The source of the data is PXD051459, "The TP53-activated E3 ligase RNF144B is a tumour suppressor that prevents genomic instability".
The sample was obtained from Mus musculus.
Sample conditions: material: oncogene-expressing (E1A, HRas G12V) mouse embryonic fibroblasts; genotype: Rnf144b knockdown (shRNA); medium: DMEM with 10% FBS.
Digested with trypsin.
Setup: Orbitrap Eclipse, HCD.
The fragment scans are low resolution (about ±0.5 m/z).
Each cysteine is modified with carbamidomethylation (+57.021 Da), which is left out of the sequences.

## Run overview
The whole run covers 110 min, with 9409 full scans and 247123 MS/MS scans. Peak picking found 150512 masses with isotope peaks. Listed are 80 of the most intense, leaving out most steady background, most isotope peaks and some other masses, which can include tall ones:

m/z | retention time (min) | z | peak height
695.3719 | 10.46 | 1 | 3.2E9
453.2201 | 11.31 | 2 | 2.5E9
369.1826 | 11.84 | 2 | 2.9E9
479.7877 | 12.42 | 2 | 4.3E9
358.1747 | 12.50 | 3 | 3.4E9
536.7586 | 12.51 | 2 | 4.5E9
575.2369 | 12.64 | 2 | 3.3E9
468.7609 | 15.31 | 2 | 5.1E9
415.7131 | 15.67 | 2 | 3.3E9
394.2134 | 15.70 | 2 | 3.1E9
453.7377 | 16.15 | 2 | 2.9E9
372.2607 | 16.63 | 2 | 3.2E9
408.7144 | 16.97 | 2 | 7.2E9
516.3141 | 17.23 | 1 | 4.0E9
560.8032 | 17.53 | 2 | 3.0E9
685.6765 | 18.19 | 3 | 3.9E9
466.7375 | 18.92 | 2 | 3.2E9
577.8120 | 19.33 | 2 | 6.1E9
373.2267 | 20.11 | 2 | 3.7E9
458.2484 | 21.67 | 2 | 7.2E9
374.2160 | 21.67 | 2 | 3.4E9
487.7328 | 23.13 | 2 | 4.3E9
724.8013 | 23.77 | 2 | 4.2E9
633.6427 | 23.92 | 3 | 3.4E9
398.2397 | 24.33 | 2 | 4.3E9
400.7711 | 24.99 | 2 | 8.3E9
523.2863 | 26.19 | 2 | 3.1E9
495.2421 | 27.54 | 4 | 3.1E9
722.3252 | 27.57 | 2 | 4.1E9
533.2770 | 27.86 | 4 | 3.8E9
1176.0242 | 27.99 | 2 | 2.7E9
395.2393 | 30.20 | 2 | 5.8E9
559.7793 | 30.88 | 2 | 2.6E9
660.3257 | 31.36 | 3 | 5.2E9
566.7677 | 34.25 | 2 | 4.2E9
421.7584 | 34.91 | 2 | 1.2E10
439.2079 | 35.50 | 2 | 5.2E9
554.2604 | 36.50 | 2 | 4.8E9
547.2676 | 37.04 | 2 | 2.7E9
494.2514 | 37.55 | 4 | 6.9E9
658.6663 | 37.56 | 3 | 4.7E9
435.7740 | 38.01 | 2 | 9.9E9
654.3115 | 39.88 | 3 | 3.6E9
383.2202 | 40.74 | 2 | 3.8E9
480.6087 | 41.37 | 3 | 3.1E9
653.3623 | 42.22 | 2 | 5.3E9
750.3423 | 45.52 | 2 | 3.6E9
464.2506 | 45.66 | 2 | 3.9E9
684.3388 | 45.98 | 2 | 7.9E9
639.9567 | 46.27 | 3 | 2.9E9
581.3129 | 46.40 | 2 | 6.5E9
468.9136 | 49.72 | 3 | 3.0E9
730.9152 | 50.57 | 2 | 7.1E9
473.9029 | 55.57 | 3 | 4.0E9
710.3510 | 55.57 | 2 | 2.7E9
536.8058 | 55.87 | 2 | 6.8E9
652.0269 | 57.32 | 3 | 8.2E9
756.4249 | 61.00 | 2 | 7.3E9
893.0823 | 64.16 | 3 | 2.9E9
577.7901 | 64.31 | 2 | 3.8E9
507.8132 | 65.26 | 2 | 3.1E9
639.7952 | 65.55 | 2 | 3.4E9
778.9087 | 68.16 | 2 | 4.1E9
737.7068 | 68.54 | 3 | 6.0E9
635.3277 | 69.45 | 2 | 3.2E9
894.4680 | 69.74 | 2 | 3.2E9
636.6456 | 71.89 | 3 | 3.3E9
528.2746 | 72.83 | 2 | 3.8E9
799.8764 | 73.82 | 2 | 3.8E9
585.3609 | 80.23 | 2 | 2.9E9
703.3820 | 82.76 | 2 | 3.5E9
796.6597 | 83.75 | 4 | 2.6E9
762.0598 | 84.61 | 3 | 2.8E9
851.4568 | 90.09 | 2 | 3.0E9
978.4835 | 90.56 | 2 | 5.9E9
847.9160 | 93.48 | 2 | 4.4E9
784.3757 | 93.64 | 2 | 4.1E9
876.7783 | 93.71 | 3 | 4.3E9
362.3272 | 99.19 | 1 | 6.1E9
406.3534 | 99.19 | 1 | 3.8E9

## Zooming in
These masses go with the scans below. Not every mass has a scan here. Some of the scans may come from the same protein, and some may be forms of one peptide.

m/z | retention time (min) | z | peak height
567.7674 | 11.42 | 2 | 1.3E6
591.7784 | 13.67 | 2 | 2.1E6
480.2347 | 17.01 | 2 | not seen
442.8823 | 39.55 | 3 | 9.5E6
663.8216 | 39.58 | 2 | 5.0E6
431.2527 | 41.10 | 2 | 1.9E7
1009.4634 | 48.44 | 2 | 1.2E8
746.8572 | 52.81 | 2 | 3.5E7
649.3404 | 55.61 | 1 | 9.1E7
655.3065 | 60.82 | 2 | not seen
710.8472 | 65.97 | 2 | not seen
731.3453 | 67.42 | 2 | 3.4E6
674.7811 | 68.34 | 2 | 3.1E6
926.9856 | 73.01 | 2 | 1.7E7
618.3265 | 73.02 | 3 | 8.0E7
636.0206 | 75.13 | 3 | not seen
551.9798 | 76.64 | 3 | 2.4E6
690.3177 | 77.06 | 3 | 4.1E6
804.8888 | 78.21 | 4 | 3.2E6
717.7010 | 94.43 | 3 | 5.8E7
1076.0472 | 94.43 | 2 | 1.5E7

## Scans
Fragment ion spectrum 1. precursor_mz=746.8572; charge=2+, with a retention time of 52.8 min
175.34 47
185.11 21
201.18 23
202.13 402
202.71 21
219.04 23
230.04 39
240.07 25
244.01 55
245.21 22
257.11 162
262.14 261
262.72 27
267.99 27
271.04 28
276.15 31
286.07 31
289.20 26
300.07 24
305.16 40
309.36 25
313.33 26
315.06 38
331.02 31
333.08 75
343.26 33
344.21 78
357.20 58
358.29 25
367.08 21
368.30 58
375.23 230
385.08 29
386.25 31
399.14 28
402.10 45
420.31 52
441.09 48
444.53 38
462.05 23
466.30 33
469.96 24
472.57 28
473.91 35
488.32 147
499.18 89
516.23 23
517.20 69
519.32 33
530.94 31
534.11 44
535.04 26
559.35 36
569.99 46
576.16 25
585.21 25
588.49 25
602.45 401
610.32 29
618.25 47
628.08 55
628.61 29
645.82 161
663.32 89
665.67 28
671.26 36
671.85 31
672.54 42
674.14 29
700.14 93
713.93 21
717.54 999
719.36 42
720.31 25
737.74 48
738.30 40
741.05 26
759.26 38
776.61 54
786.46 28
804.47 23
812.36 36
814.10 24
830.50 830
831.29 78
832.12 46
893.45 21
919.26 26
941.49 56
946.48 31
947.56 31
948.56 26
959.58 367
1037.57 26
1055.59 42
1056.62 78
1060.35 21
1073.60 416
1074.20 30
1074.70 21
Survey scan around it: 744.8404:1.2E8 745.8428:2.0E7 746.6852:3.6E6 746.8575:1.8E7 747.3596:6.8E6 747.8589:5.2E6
Match: SGGMSNELN[Deamidated]NIISR
ID confidence: probable, 85%
Source protein: ATP-citrate synthase (Acly, Q91V92)
Peak annotations:
y2 262.14
y3 375.23
y4 488.32
y5 602.45
y6 717.54
y7 830.50
y8 959.58
y9 1073.60
b3 202.13
b4 333.08
b7 663.32
y9-H2O 1055.59
y9-NH3 1056.62
b4-H2O 315.06
b5-H2O 402.10
b6-H2O 516.23
b6-NH3 517.20
a4 305.16

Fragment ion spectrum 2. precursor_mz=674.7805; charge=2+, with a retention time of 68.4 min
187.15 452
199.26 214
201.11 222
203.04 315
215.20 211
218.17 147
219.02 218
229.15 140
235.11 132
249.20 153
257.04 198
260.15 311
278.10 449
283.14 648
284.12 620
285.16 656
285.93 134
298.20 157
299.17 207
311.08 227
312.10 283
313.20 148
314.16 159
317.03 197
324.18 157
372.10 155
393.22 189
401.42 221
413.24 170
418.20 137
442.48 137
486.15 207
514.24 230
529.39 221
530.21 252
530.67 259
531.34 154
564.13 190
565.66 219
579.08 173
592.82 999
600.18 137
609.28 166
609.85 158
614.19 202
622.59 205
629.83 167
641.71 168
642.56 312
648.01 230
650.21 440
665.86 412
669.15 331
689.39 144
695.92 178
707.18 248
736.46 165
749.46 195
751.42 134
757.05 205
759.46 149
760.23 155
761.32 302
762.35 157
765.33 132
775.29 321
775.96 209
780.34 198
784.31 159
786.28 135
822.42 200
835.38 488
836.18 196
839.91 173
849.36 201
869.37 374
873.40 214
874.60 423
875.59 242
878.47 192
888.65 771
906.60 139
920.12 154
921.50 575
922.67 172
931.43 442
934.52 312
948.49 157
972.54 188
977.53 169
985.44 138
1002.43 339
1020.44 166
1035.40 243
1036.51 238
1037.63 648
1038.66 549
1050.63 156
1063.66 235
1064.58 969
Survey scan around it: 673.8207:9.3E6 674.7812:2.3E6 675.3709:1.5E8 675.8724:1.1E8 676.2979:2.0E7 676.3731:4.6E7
Match: MAGSAFDFEN[Deamidated]MK
ID confidence: favoured, 80%
Source protein: Rab GDP dissociation inhibitor alpha (Gdi1, P50396), if the peptide is right
Peak annotations:
y2 278.10
y3 393.22
y5 669.15
y6 784.31
y7 931.43
y8 1002.43
y11++ 609.28
b2 203.04
b5 418.20
b3 or y2-H2O 260.15
prec-H2O++ 665.86

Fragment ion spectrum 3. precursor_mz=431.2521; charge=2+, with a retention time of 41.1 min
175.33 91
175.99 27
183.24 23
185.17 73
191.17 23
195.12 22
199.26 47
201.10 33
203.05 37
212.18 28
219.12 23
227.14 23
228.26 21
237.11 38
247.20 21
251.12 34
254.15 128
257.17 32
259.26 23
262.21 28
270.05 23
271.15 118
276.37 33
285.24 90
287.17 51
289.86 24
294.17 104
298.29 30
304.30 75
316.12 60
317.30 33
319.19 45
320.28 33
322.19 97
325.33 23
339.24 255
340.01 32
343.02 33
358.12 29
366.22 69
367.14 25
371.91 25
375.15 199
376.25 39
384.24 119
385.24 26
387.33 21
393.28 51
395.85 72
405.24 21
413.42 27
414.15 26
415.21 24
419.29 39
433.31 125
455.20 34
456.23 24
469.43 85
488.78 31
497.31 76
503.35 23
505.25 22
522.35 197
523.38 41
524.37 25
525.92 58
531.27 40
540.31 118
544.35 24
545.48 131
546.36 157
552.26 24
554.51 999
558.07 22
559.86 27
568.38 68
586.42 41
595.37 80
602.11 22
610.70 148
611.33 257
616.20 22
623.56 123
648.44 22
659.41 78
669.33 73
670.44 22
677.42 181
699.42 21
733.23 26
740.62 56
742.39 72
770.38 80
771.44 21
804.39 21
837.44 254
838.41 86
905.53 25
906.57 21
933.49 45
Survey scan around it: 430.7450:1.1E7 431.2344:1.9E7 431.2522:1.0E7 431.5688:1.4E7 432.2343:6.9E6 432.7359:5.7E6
Match: ALHFVFK
ID confidence: probable, 90%
Source protein: Glyoxalase domain-containing protein 4 (Glod4, Q9CPV4)
Peak annotations:
y3 393.28
y4 540.31
y4++ 271.15
y5 677.42
y5++ 339.24
b2 185.17
b3 322.19
b5 568.38
y3-H2O 375.15
y4-H2O 522.35
y2 or a3 294.17

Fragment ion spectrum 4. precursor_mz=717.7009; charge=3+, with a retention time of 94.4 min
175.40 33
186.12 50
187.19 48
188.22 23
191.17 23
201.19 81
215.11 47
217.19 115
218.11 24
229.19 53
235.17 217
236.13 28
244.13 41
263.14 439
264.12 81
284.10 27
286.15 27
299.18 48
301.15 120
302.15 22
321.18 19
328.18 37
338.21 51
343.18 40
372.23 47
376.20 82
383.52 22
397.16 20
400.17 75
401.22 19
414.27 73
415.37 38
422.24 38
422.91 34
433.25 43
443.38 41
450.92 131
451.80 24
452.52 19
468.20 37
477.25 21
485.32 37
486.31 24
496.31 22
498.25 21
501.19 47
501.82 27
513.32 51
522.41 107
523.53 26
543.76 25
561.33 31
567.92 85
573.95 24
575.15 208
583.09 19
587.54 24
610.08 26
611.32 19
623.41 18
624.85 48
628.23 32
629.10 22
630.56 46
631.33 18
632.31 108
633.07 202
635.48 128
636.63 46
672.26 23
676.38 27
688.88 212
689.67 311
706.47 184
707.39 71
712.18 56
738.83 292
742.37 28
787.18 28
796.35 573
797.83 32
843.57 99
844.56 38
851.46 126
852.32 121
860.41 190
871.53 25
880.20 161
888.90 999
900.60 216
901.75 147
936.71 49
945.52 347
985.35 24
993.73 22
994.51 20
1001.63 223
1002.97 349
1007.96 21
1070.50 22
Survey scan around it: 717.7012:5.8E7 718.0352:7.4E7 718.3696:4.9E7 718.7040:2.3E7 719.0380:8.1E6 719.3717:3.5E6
Match: FDLGQDVIDFTGHALALYR
ID confidence: secure, 99%
Source protein: Rab GDP dissociation inhibitor alpha (Gdi1, P50396)
Peak annotations:
y2 338.21
y4 522.41
y5 635.48
y6 706.47
y7 843.57
y8 900.60
y8++ 450.92
y9 1001.63
y10++ 575.15
y11++ 632.31
y12++ 688.88
y13++ 738.83
y14++ 796.35
y16++ 888.90
y18++ 1002.97
b2 263.14
b3 376.20
b4 433.25
b5 561.33
b6 676.38
b8-NH3 871.53
a2 235.17
b4++ or y3-H2O++ 217.19
y4 13C 523.53
y5 13C 636.63
y6 13C 707.39
y7 13C 844.56
y8 13C 901.75

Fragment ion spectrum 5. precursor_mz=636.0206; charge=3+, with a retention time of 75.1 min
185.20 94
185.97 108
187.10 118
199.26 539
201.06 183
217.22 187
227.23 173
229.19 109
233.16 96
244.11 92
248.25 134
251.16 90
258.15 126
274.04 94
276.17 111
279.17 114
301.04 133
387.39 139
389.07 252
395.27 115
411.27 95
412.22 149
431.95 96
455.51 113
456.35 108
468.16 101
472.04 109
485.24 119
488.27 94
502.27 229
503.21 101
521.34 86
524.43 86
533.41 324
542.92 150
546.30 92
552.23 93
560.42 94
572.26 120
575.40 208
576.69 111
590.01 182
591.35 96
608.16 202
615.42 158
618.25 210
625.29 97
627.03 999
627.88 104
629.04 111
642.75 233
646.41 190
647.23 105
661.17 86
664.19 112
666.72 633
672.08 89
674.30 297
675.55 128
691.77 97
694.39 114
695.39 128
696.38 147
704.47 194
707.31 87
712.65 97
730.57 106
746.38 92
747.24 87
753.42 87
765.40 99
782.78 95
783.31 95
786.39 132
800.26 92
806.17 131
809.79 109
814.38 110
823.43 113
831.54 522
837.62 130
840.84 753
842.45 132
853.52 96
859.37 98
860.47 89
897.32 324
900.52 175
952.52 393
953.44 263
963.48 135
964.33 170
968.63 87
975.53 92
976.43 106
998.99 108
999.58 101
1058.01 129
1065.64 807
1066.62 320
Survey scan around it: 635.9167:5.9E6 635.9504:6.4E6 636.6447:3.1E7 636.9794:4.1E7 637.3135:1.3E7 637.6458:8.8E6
Match: IIDCLLLPHTVLQQDK
ID confidence: secure, 99%
Source protein: Protein MMS22-like (Mms22l, B1AUR6)
Peak annotations:
y6 730.57
y7 831.54
y8 968.63
y9 1065.64
y9++ 533.41
y10++ 590.01
y11++ 646.41
y13++ 783.31
y14++ 840.84
y15++ 897.32
b2 227.23
b4 502.27
b5 615.42
a2 199.26
b4 13C 503.21
y9 13C 1066.62

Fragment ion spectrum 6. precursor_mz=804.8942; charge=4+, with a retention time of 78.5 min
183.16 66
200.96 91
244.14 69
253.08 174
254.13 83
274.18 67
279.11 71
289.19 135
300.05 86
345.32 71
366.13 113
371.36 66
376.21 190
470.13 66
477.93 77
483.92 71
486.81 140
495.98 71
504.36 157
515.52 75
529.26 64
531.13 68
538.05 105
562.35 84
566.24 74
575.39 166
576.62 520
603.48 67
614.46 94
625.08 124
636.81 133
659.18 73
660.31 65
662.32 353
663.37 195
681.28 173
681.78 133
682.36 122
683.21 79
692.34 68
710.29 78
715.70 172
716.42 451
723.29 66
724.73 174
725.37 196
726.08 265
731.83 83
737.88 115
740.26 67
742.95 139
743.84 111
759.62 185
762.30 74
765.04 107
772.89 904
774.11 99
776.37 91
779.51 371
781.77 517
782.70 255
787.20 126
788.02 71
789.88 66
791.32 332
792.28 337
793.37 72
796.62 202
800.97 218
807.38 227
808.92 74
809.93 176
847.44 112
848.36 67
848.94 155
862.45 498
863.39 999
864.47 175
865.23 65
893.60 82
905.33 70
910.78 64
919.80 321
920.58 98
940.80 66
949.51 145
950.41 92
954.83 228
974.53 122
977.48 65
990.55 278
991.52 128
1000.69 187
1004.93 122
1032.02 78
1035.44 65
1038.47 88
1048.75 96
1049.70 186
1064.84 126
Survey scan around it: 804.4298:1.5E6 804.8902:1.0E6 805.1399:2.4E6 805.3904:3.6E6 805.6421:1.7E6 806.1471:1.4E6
Match: DHLGDNRTELPLSLYLCAGTQAESAQSNR
ID confidence: probable, 90%
Source protein: Glutamate-rich WD repeat-containing protein 1 (Grwd1, Q810D6)
Peak annotations:
y2 289.19
y3 376.21
y4 504.36
y5 575.39
y6 662.32
y7 791.32
y8 862.45
y9 990.55
b2 253.08
b3 366.13
b9 1038.47
b10++ 576.62
b11++ 625.08
b14++ 781.77
b15++ 863.39
b16++ 919.80
b14-H2O++ or b14-NH3++ 772.89
y6 13C 663.37
y9 13C 991.52

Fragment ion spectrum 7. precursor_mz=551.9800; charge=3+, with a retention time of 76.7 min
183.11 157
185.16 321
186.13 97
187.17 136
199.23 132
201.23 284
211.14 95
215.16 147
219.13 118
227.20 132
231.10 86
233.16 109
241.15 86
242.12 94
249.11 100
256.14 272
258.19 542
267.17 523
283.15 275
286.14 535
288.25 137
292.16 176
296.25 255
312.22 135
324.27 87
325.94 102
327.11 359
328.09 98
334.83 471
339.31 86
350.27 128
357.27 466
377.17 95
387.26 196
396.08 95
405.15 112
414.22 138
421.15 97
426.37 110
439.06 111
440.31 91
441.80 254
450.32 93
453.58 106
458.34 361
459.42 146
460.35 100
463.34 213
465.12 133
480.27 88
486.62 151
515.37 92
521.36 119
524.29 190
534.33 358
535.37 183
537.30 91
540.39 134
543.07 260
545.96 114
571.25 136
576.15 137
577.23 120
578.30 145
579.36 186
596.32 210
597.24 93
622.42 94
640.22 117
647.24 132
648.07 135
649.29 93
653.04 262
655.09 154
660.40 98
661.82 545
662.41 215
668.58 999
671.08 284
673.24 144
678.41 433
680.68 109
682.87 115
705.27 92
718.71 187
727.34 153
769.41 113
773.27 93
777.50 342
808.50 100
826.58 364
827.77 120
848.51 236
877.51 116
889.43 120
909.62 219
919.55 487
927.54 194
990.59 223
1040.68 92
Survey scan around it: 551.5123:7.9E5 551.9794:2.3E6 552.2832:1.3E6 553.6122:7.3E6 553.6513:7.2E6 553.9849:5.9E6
Match: ISLPGQMTGTPITPLK
ID confidence: secure, 99%
Source protein: Golgi reassembly-stacking protein 2 (Gorasp2, Q99JX3)
Peak annotations:
y3 357.27
y4 458.34
y6 668.58
y6++ 334.83
y8 826.58
y9 927.54
y12++ 622.42
y13++ 671.08
b2 201.23
b6 596.32
y3-H2O 339.31
b3-H2O 296.25
b5-H2O 450.32
b6-NH3 579.36
a3 or y5++ 286.14
y4 13C 459.42
b6 13C 597.24
y8 13C 827.77

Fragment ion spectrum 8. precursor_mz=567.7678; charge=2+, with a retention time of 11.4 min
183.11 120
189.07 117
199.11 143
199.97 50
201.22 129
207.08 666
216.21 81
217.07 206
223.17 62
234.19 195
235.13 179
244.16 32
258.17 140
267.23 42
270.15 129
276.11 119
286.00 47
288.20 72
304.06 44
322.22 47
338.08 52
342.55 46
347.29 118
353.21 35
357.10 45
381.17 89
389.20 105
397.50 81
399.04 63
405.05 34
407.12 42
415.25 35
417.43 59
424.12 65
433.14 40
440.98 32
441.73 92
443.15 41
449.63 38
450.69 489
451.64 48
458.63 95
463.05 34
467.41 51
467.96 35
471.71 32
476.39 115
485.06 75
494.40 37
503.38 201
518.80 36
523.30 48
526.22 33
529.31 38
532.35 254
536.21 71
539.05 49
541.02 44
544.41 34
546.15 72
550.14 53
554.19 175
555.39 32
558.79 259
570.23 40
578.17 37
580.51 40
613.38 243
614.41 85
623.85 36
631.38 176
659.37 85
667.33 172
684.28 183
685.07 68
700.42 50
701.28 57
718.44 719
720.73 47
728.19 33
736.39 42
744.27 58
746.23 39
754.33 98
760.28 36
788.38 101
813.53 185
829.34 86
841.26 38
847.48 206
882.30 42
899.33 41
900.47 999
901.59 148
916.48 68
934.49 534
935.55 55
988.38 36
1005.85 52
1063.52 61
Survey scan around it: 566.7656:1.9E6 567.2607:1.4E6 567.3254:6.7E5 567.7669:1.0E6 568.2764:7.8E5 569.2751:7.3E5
Match: EASESQNLEK
ID confidence: secure, 99%
Source protein: BRCA1-A complex subunit RAP80 (Uimc1, Q5U5Q9)
Peak annotations:
y2 276.11
y4 503.38
y5 631.38
y6 718.44
y7 847.48
y8 934.49
b2 201.22
b3 288.20
b9 988.38
y2-H2O 258.17
y5-H2O 613.38
y6-H2O 700.42
y8-H2O 916.48
b2-H2O 183.11
b3-H2O 270.15
y3 or a4 389.20
prec-H2O++ 558.79
y8 13C 935.55

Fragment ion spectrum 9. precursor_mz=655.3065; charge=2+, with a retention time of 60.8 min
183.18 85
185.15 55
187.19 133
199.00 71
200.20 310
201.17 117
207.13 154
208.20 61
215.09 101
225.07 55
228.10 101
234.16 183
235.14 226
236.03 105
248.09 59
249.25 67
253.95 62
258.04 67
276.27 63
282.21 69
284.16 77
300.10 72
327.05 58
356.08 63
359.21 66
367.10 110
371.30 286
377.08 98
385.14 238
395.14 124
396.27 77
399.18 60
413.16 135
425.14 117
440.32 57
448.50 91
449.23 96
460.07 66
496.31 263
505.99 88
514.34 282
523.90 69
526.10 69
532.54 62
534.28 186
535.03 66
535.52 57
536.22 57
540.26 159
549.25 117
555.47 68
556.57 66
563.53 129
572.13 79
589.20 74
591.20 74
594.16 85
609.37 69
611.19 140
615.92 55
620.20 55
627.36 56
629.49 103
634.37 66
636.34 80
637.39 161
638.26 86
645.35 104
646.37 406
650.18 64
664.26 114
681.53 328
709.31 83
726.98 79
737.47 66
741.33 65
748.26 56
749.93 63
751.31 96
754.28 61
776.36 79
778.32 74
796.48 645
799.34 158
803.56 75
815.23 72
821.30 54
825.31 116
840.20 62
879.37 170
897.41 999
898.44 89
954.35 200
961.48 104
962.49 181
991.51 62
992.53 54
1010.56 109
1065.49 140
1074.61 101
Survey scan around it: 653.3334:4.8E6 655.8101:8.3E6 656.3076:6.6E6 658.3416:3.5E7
Match: [Gln->pyro-Glu]-QTSLTDFYHSK
ID confidence: secure, 99%
Source protein: Cyclin-dependent kinase inhibitor 1 (Cdkn1a, P39689)
Peak annotations:
y2 234.16
y3 371.30
y4 534.28
y5 681.53
y6 796.48
y7 897.41
y7++ 449.23
y8 1010.56
y8++ 505.99
b3 300.10
b4 413.16
b5 514.34
b7 776.36
y6-H2O 778.32
b3-H2O 282.21
b4-H2O 395.14
b5-H2O 496.31
a2 185.15
prec-H2O++ 646.37
y7 13C 898.44

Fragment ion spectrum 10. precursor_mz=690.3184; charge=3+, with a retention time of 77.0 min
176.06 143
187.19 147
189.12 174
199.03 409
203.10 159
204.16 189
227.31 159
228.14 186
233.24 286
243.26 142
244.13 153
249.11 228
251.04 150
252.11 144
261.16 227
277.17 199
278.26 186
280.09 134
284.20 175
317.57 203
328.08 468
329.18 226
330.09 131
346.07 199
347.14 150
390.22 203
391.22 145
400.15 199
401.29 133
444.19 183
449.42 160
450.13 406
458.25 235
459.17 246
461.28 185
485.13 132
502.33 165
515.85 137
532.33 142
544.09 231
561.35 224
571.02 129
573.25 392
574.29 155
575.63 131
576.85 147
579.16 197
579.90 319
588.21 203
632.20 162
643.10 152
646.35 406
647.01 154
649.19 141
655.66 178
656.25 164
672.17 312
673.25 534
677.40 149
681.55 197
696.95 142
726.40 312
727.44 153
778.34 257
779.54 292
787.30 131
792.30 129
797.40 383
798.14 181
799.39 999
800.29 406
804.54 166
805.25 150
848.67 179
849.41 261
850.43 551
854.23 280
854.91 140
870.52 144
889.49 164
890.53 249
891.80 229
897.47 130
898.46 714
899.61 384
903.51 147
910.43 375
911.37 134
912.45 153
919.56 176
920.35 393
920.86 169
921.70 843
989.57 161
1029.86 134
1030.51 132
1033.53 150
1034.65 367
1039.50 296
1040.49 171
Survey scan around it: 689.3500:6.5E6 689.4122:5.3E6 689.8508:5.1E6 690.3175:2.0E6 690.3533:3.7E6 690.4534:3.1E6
Match: RATEDPEVMELAFEGMDK as its M+1 isotope
ID confidence: secure, 99%
Source protein: Nucleolar protein 6 (Nol6, Q8R5K4)
Peak annotations:
y4 450.13
y6 726.40
y7 797.40
y8 910.43
y9 1039.50
y15++ 870.52
y16++ 920.86
b2 228.14
b4 458.25
b5 573.25
b7 799.39
b8 898.46
b10++ 579.90
b12++ 672.17
y2-H2O 244.13
b5 13C 574.29
y6 13C 727.44
b7 13C 800.29
b8 13C 899.61
y8 13C 911.37
y9 13C 1040.49

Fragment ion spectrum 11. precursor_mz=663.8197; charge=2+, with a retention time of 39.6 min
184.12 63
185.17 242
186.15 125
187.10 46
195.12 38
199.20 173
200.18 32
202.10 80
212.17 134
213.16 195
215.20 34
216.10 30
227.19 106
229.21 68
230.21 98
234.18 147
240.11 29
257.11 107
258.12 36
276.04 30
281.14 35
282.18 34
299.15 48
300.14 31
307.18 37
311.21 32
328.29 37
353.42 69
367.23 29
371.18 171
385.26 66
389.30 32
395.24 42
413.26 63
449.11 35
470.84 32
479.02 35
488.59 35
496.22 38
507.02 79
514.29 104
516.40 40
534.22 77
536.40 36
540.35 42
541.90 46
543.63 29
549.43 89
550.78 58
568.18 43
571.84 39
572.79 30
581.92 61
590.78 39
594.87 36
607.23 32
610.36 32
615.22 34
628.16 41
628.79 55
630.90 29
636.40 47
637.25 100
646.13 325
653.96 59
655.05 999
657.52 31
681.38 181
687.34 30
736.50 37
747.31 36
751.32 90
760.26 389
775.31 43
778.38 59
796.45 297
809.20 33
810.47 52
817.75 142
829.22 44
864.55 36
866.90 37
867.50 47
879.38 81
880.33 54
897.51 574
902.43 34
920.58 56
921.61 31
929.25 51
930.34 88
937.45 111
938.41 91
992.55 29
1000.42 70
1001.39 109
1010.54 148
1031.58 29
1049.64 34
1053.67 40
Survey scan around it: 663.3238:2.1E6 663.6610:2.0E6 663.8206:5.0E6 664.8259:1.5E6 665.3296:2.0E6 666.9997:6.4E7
Compared with scan 9, the neutral mass is about 17.03 Da heavier. The peaks in common include that scan's y2, y3, y4, y5, y6, y7 and y8.
Match: QTSLTDFYHSK
ID confidence: secure, 99%
Source protein: Cyclin-dependent kinase inhibitor 1 (Cdkn1a, P39689)
Peak annotations:
y2 234.18
y3 371.18
y4 534.22
y5 681.38
y6 796.45
y7 897.51
y8 1010.54
y9++ 549.43
b2 230.21
y6-H2O 778.38
y7-H2O 879.38
y8-H2O 992.55
b2-H2O 212.17
b2-NH3 213.16
b3-H2O 299.15
b4-NH3 413.26
b5-NH3 514.29
b7-H2O 775.31
a2 202.10
prec-H2O++ 655.05

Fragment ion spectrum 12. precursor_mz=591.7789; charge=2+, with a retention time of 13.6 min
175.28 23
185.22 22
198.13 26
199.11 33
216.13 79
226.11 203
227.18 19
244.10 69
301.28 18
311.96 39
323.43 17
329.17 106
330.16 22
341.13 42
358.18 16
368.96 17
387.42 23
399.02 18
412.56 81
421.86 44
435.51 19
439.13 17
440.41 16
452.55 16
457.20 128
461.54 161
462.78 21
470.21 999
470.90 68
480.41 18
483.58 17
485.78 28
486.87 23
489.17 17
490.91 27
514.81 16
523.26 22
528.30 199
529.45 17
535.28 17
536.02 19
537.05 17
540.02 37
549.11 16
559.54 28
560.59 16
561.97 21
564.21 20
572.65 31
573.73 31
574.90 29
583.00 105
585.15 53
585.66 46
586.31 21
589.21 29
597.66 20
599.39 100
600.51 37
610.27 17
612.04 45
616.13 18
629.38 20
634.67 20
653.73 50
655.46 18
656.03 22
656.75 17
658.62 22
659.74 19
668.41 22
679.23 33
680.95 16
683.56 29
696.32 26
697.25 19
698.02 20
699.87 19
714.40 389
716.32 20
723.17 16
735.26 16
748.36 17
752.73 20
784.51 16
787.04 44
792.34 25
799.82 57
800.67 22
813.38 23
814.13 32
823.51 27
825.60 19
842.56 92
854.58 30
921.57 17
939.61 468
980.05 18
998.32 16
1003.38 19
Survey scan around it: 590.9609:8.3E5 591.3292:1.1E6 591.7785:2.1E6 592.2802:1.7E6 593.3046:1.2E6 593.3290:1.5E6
Match: NEPQN[Deamidated]AAGAPGR
ID confidence: secure, 98%
Source protein: Ras-related protein Rab-5C (Rab5c, P35278)
Peak annotations:
y1 175.28
y3 329.17
y5 457.20
y6 528.30
y7 599.39
y8 714.40
y9 842.56
y10 939.61
y10++ 470.21
b2 244.10
b3 341.13
y8-H2O 696.32
b2-H2O 226.11
a2 216.13
prec-H2O++ 583.00
y6 13C 529.45
y7 13C 600.51

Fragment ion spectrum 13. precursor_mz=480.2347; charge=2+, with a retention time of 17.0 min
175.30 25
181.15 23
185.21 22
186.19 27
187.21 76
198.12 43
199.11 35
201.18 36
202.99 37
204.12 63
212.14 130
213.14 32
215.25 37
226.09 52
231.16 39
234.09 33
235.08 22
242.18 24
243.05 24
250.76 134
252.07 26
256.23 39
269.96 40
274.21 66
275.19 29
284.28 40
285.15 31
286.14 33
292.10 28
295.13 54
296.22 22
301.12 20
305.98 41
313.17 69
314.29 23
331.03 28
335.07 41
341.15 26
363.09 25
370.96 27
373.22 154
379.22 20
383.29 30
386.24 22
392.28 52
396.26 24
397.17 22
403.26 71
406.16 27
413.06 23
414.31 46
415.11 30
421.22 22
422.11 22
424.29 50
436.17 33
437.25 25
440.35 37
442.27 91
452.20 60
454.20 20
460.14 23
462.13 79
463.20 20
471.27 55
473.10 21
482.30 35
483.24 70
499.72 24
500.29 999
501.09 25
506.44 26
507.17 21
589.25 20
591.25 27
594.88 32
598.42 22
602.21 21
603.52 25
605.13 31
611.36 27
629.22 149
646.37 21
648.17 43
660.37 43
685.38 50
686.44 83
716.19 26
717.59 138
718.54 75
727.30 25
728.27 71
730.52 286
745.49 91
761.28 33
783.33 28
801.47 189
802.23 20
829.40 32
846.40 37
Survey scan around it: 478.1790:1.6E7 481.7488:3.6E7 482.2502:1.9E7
Match: GTATEPPMR
ID confidence: secure, 99%
Source protein: CTTNBP2 N-terminal-like protein (Cttnbp2nl, Q99LJ0)
Peak annotations:
y3 403.26
y4 500.29
y4++ 250.76
y5 629.22
y6 730.52
y7 801.47
y3-NH3 386.24
y5-H2O 611.36
b3-H2O 212.14
b4-H2O 313.17
b5-H2O 442.27

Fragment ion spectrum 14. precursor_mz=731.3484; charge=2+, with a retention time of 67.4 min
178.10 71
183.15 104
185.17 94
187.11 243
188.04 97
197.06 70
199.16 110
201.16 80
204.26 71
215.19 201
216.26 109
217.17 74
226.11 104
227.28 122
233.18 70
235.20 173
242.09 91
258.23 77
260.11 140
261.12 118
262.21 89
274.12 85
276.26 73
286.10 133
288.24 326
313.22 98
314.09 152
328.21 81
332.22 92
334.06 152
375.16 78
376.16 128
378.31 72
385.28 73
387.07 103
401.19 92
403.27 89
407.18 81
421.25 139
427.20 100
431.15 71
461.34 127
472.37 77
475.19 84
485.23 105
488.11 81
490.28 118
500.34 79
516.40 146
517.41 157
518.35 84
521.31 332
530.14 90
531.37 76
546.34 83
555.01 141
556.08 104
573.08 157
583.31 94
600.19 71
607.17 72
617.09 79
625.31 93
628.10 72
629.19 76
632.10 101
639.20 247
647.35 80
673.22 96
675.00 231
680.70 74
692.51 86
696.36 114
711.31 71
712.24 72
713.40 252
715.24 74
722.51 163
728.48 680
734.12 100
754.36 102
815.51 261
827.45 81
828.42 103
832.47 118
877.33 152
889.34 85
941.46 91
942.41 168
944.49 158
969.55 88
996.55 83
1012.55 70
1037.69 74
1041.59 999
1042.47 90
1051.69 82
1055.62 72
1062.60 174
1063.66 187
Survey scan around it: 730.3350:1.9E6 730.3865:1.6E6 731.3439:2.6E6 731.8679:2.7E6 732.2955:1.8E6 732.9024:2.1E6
Match: ADFSPESPDLDLR
ID confidence: secure, 99%
Source protein: Protein-glucosylgalactosylhydroxylysine glucosidase (Pgghg, Q8BP56)
Peak annotations:
y2 288.24
y4 516.40
y6 728.48
y7 815.51
y8 944.49
y9 1041.59
y9++ 521.31
b2 187.11
b3 334.06
b4 421.25
b6 647.35
y3-H2O 385.28
b5-H2O 500.34
a5 490.28
y3 or b4-H2O 403.27
prec-H2O++ 722.51
y9 13C 1042.47

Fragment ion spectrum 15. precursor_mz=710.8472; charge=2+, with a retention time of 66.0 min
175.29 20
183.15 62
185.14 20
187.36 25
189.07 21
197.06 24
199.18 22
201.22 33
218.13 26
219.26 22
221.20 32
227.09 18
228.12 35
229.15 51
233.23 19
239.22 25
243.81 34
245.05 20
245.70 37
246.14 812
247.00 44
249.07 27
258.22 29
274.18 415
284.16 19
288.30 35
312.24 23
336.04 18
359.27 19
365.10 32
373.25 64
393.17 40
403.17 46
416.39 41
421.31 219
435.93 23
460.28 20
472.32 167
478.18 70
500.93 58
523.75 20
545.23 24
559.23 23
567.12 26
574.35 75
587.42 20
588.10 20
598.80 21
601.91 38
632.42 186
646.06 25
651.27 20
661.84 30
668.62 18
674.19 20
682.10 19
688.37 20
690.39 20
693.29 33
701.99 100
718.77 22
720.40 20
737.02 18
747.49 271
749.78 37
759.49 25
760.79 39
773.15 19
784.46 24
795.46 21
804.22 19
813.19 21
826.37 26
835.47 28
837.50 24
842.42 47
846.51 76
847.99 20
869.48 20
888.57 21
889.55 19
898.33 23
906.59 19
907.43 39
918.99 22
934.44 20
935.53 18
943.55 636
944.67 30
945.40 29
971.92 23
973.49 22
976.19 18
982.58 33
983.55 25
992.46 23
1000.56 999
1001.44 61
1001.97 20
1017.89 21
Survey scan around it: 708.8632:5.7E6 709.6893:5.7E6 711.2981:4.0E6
Match: CLFGPVDSEQLR
ID confidence: secure, 99%
Source protein: Cyclin-dependent kinase inhibitor 1 (Cdkn1a, P39689)
Peak annotations:
y1 175.29
y2 288.30
y3 416.39
y5 632.42
y6 747.49
y7 846.51
y8 943.55
y8++ 472.32
y9 1000.56
b2 274.18
b3 421.31
y9-H2O 982.58
b3-H2O 403.17
a2 246.14
a3 393.17
prec-H2O++ 701.99
y8 13C 944.67
y9 13C 1001.44

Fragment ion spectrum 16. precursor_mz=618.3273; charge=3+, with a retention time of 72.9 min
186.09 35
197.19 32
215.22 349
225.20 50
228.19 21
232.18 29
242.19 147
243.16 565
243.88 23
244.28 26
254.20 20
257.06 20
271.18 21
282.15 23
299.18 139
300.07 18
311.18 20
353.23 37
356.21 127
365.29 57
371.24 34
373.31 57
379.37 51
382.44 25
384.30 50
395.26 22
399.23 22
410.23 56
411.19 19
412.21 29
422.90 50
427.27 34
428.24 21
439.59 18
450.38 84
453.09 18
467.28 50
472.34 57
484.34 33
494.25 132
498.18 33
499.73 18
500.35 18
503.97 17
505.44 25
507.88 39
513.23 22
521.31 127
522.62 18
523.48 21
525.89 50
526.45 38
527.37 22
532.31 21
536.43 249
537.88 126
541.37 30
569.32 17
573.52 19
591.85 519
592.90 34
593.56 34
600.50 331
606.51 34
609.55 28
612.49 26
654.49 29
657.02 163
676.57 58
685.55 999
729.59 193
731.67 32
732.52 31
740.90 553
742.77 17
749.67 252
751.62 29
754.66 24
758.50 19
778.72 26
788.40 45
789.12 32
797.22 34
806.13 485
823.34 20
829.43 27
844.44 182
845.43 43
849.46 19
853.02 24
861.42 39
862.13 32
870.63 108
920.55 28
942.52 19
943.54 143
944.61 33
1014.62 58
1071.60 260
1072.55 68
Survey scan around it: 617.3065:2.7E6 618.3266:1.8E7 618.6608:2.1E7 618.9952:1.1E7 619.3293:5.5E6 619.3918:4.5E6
Match: LELQGIQGAVDHAAAFGR
ID confidence: secure, 99%
Source protein: Glyoxalase domain-containing protein 4 (Glod4, Q9CPV4)
Peak annotations:
y2 232.18
y4 450.38
y5 521.31
y8 844.44
y9 943.54
y9++ 472.34
y10 1014.62
y10++ 507.88
y11 1071.60
y11++ 536.43
y12++ 600.50
y13++ 657.02
y14++ 685.55
y15++ 749.67
y16++ 806.13
y16+++ 537.88
y17++ 870.63
b2 243.16
b3 356.21
b4 484.34
b5 541.37
b6 654.49
b2-H2O 225.20
b4-NH3 467.28
a2 215.22
y15-H2O+++ or y15-NH3+++ 494.25
y8 13C 845.43
y9 13C 944.61
y11 13C 1072.55

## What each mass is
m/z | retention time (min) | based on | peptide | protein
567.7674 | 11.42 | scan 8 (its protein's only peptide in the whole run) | EASESQNLEK | Uimc1 (rests on one peptide)
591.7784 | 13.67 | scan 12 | NEPQN[Deamidated]AAGAPGR | Rab5c
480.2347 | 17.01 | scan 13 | GTATEPPMR | Cttnbp2nl
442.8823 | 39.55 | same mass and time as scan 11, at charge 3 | QTSLTDFYHSK | Cdkn1a
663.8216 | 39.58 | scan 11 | QTSLTDFYHSK | Cdkn1a
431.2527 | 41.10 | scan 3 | ALHFVFK | Glod4
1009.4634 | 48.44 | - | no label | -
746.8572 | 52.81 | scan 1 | SGGMSNELN[Deamidated]NIISR | Acly
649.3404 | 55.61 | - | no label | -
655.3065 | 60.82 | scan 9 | [Gln->pyro-Glu]-QTSLTDFYHSK | Cdkn1a
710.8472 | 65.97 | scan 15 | CLFGPVDSEQLR | Cdkn1a
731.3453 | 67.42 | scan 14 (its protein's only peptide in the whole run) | ADFSPESPDLDLR | Pgghg (rests on one peptide)
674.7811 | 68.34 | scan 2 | MAGSAFDFEN[Deamidated]MK (uncertain) | Gdi1, if the peptide is right
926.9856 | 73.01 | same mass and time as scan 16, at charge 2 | LELQGIQGAVDHAAAFGR | Glod4
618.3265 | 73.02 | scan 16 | LELQGIQGAVDHAAAFGR | Glod4
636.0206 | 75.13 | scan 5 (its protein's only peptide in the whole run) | IIDCLLLPHTVLQQDK | Mms22l (rests on one peptide)
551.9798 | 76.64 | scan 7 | ISLPGQMTGTPITPLK | Gorasp2
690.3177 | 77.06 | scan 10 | RATEDPEVMELAFEGMDK as its M+1 isotope | Nol6
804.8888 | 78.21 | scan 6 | DHLGDNRTELPLSLYLCAGTQAESAQSNR | Grwd1
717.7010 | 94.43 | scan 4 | FDLGQDVIDFTGHALALYR | Gdi1
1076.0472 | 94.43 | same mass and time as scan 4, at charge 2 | FDLGQDVIDFTGHALALYR | Gdi1

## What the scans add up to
- Scans 3 and 16: 2 peptides of Glyoxalase domain-containing protein 4 (Glod4, Q9CPV4). These scans cover residues 6-12 and 184-201 of its 298 residues.
- Scans 9, 11 and 15: 2 peptides of Cyclin-dependent kinase inhibitor 1 (Cdkn1a, P39689). These scans cover residues 19-30 and 139-149 of its 159 residues.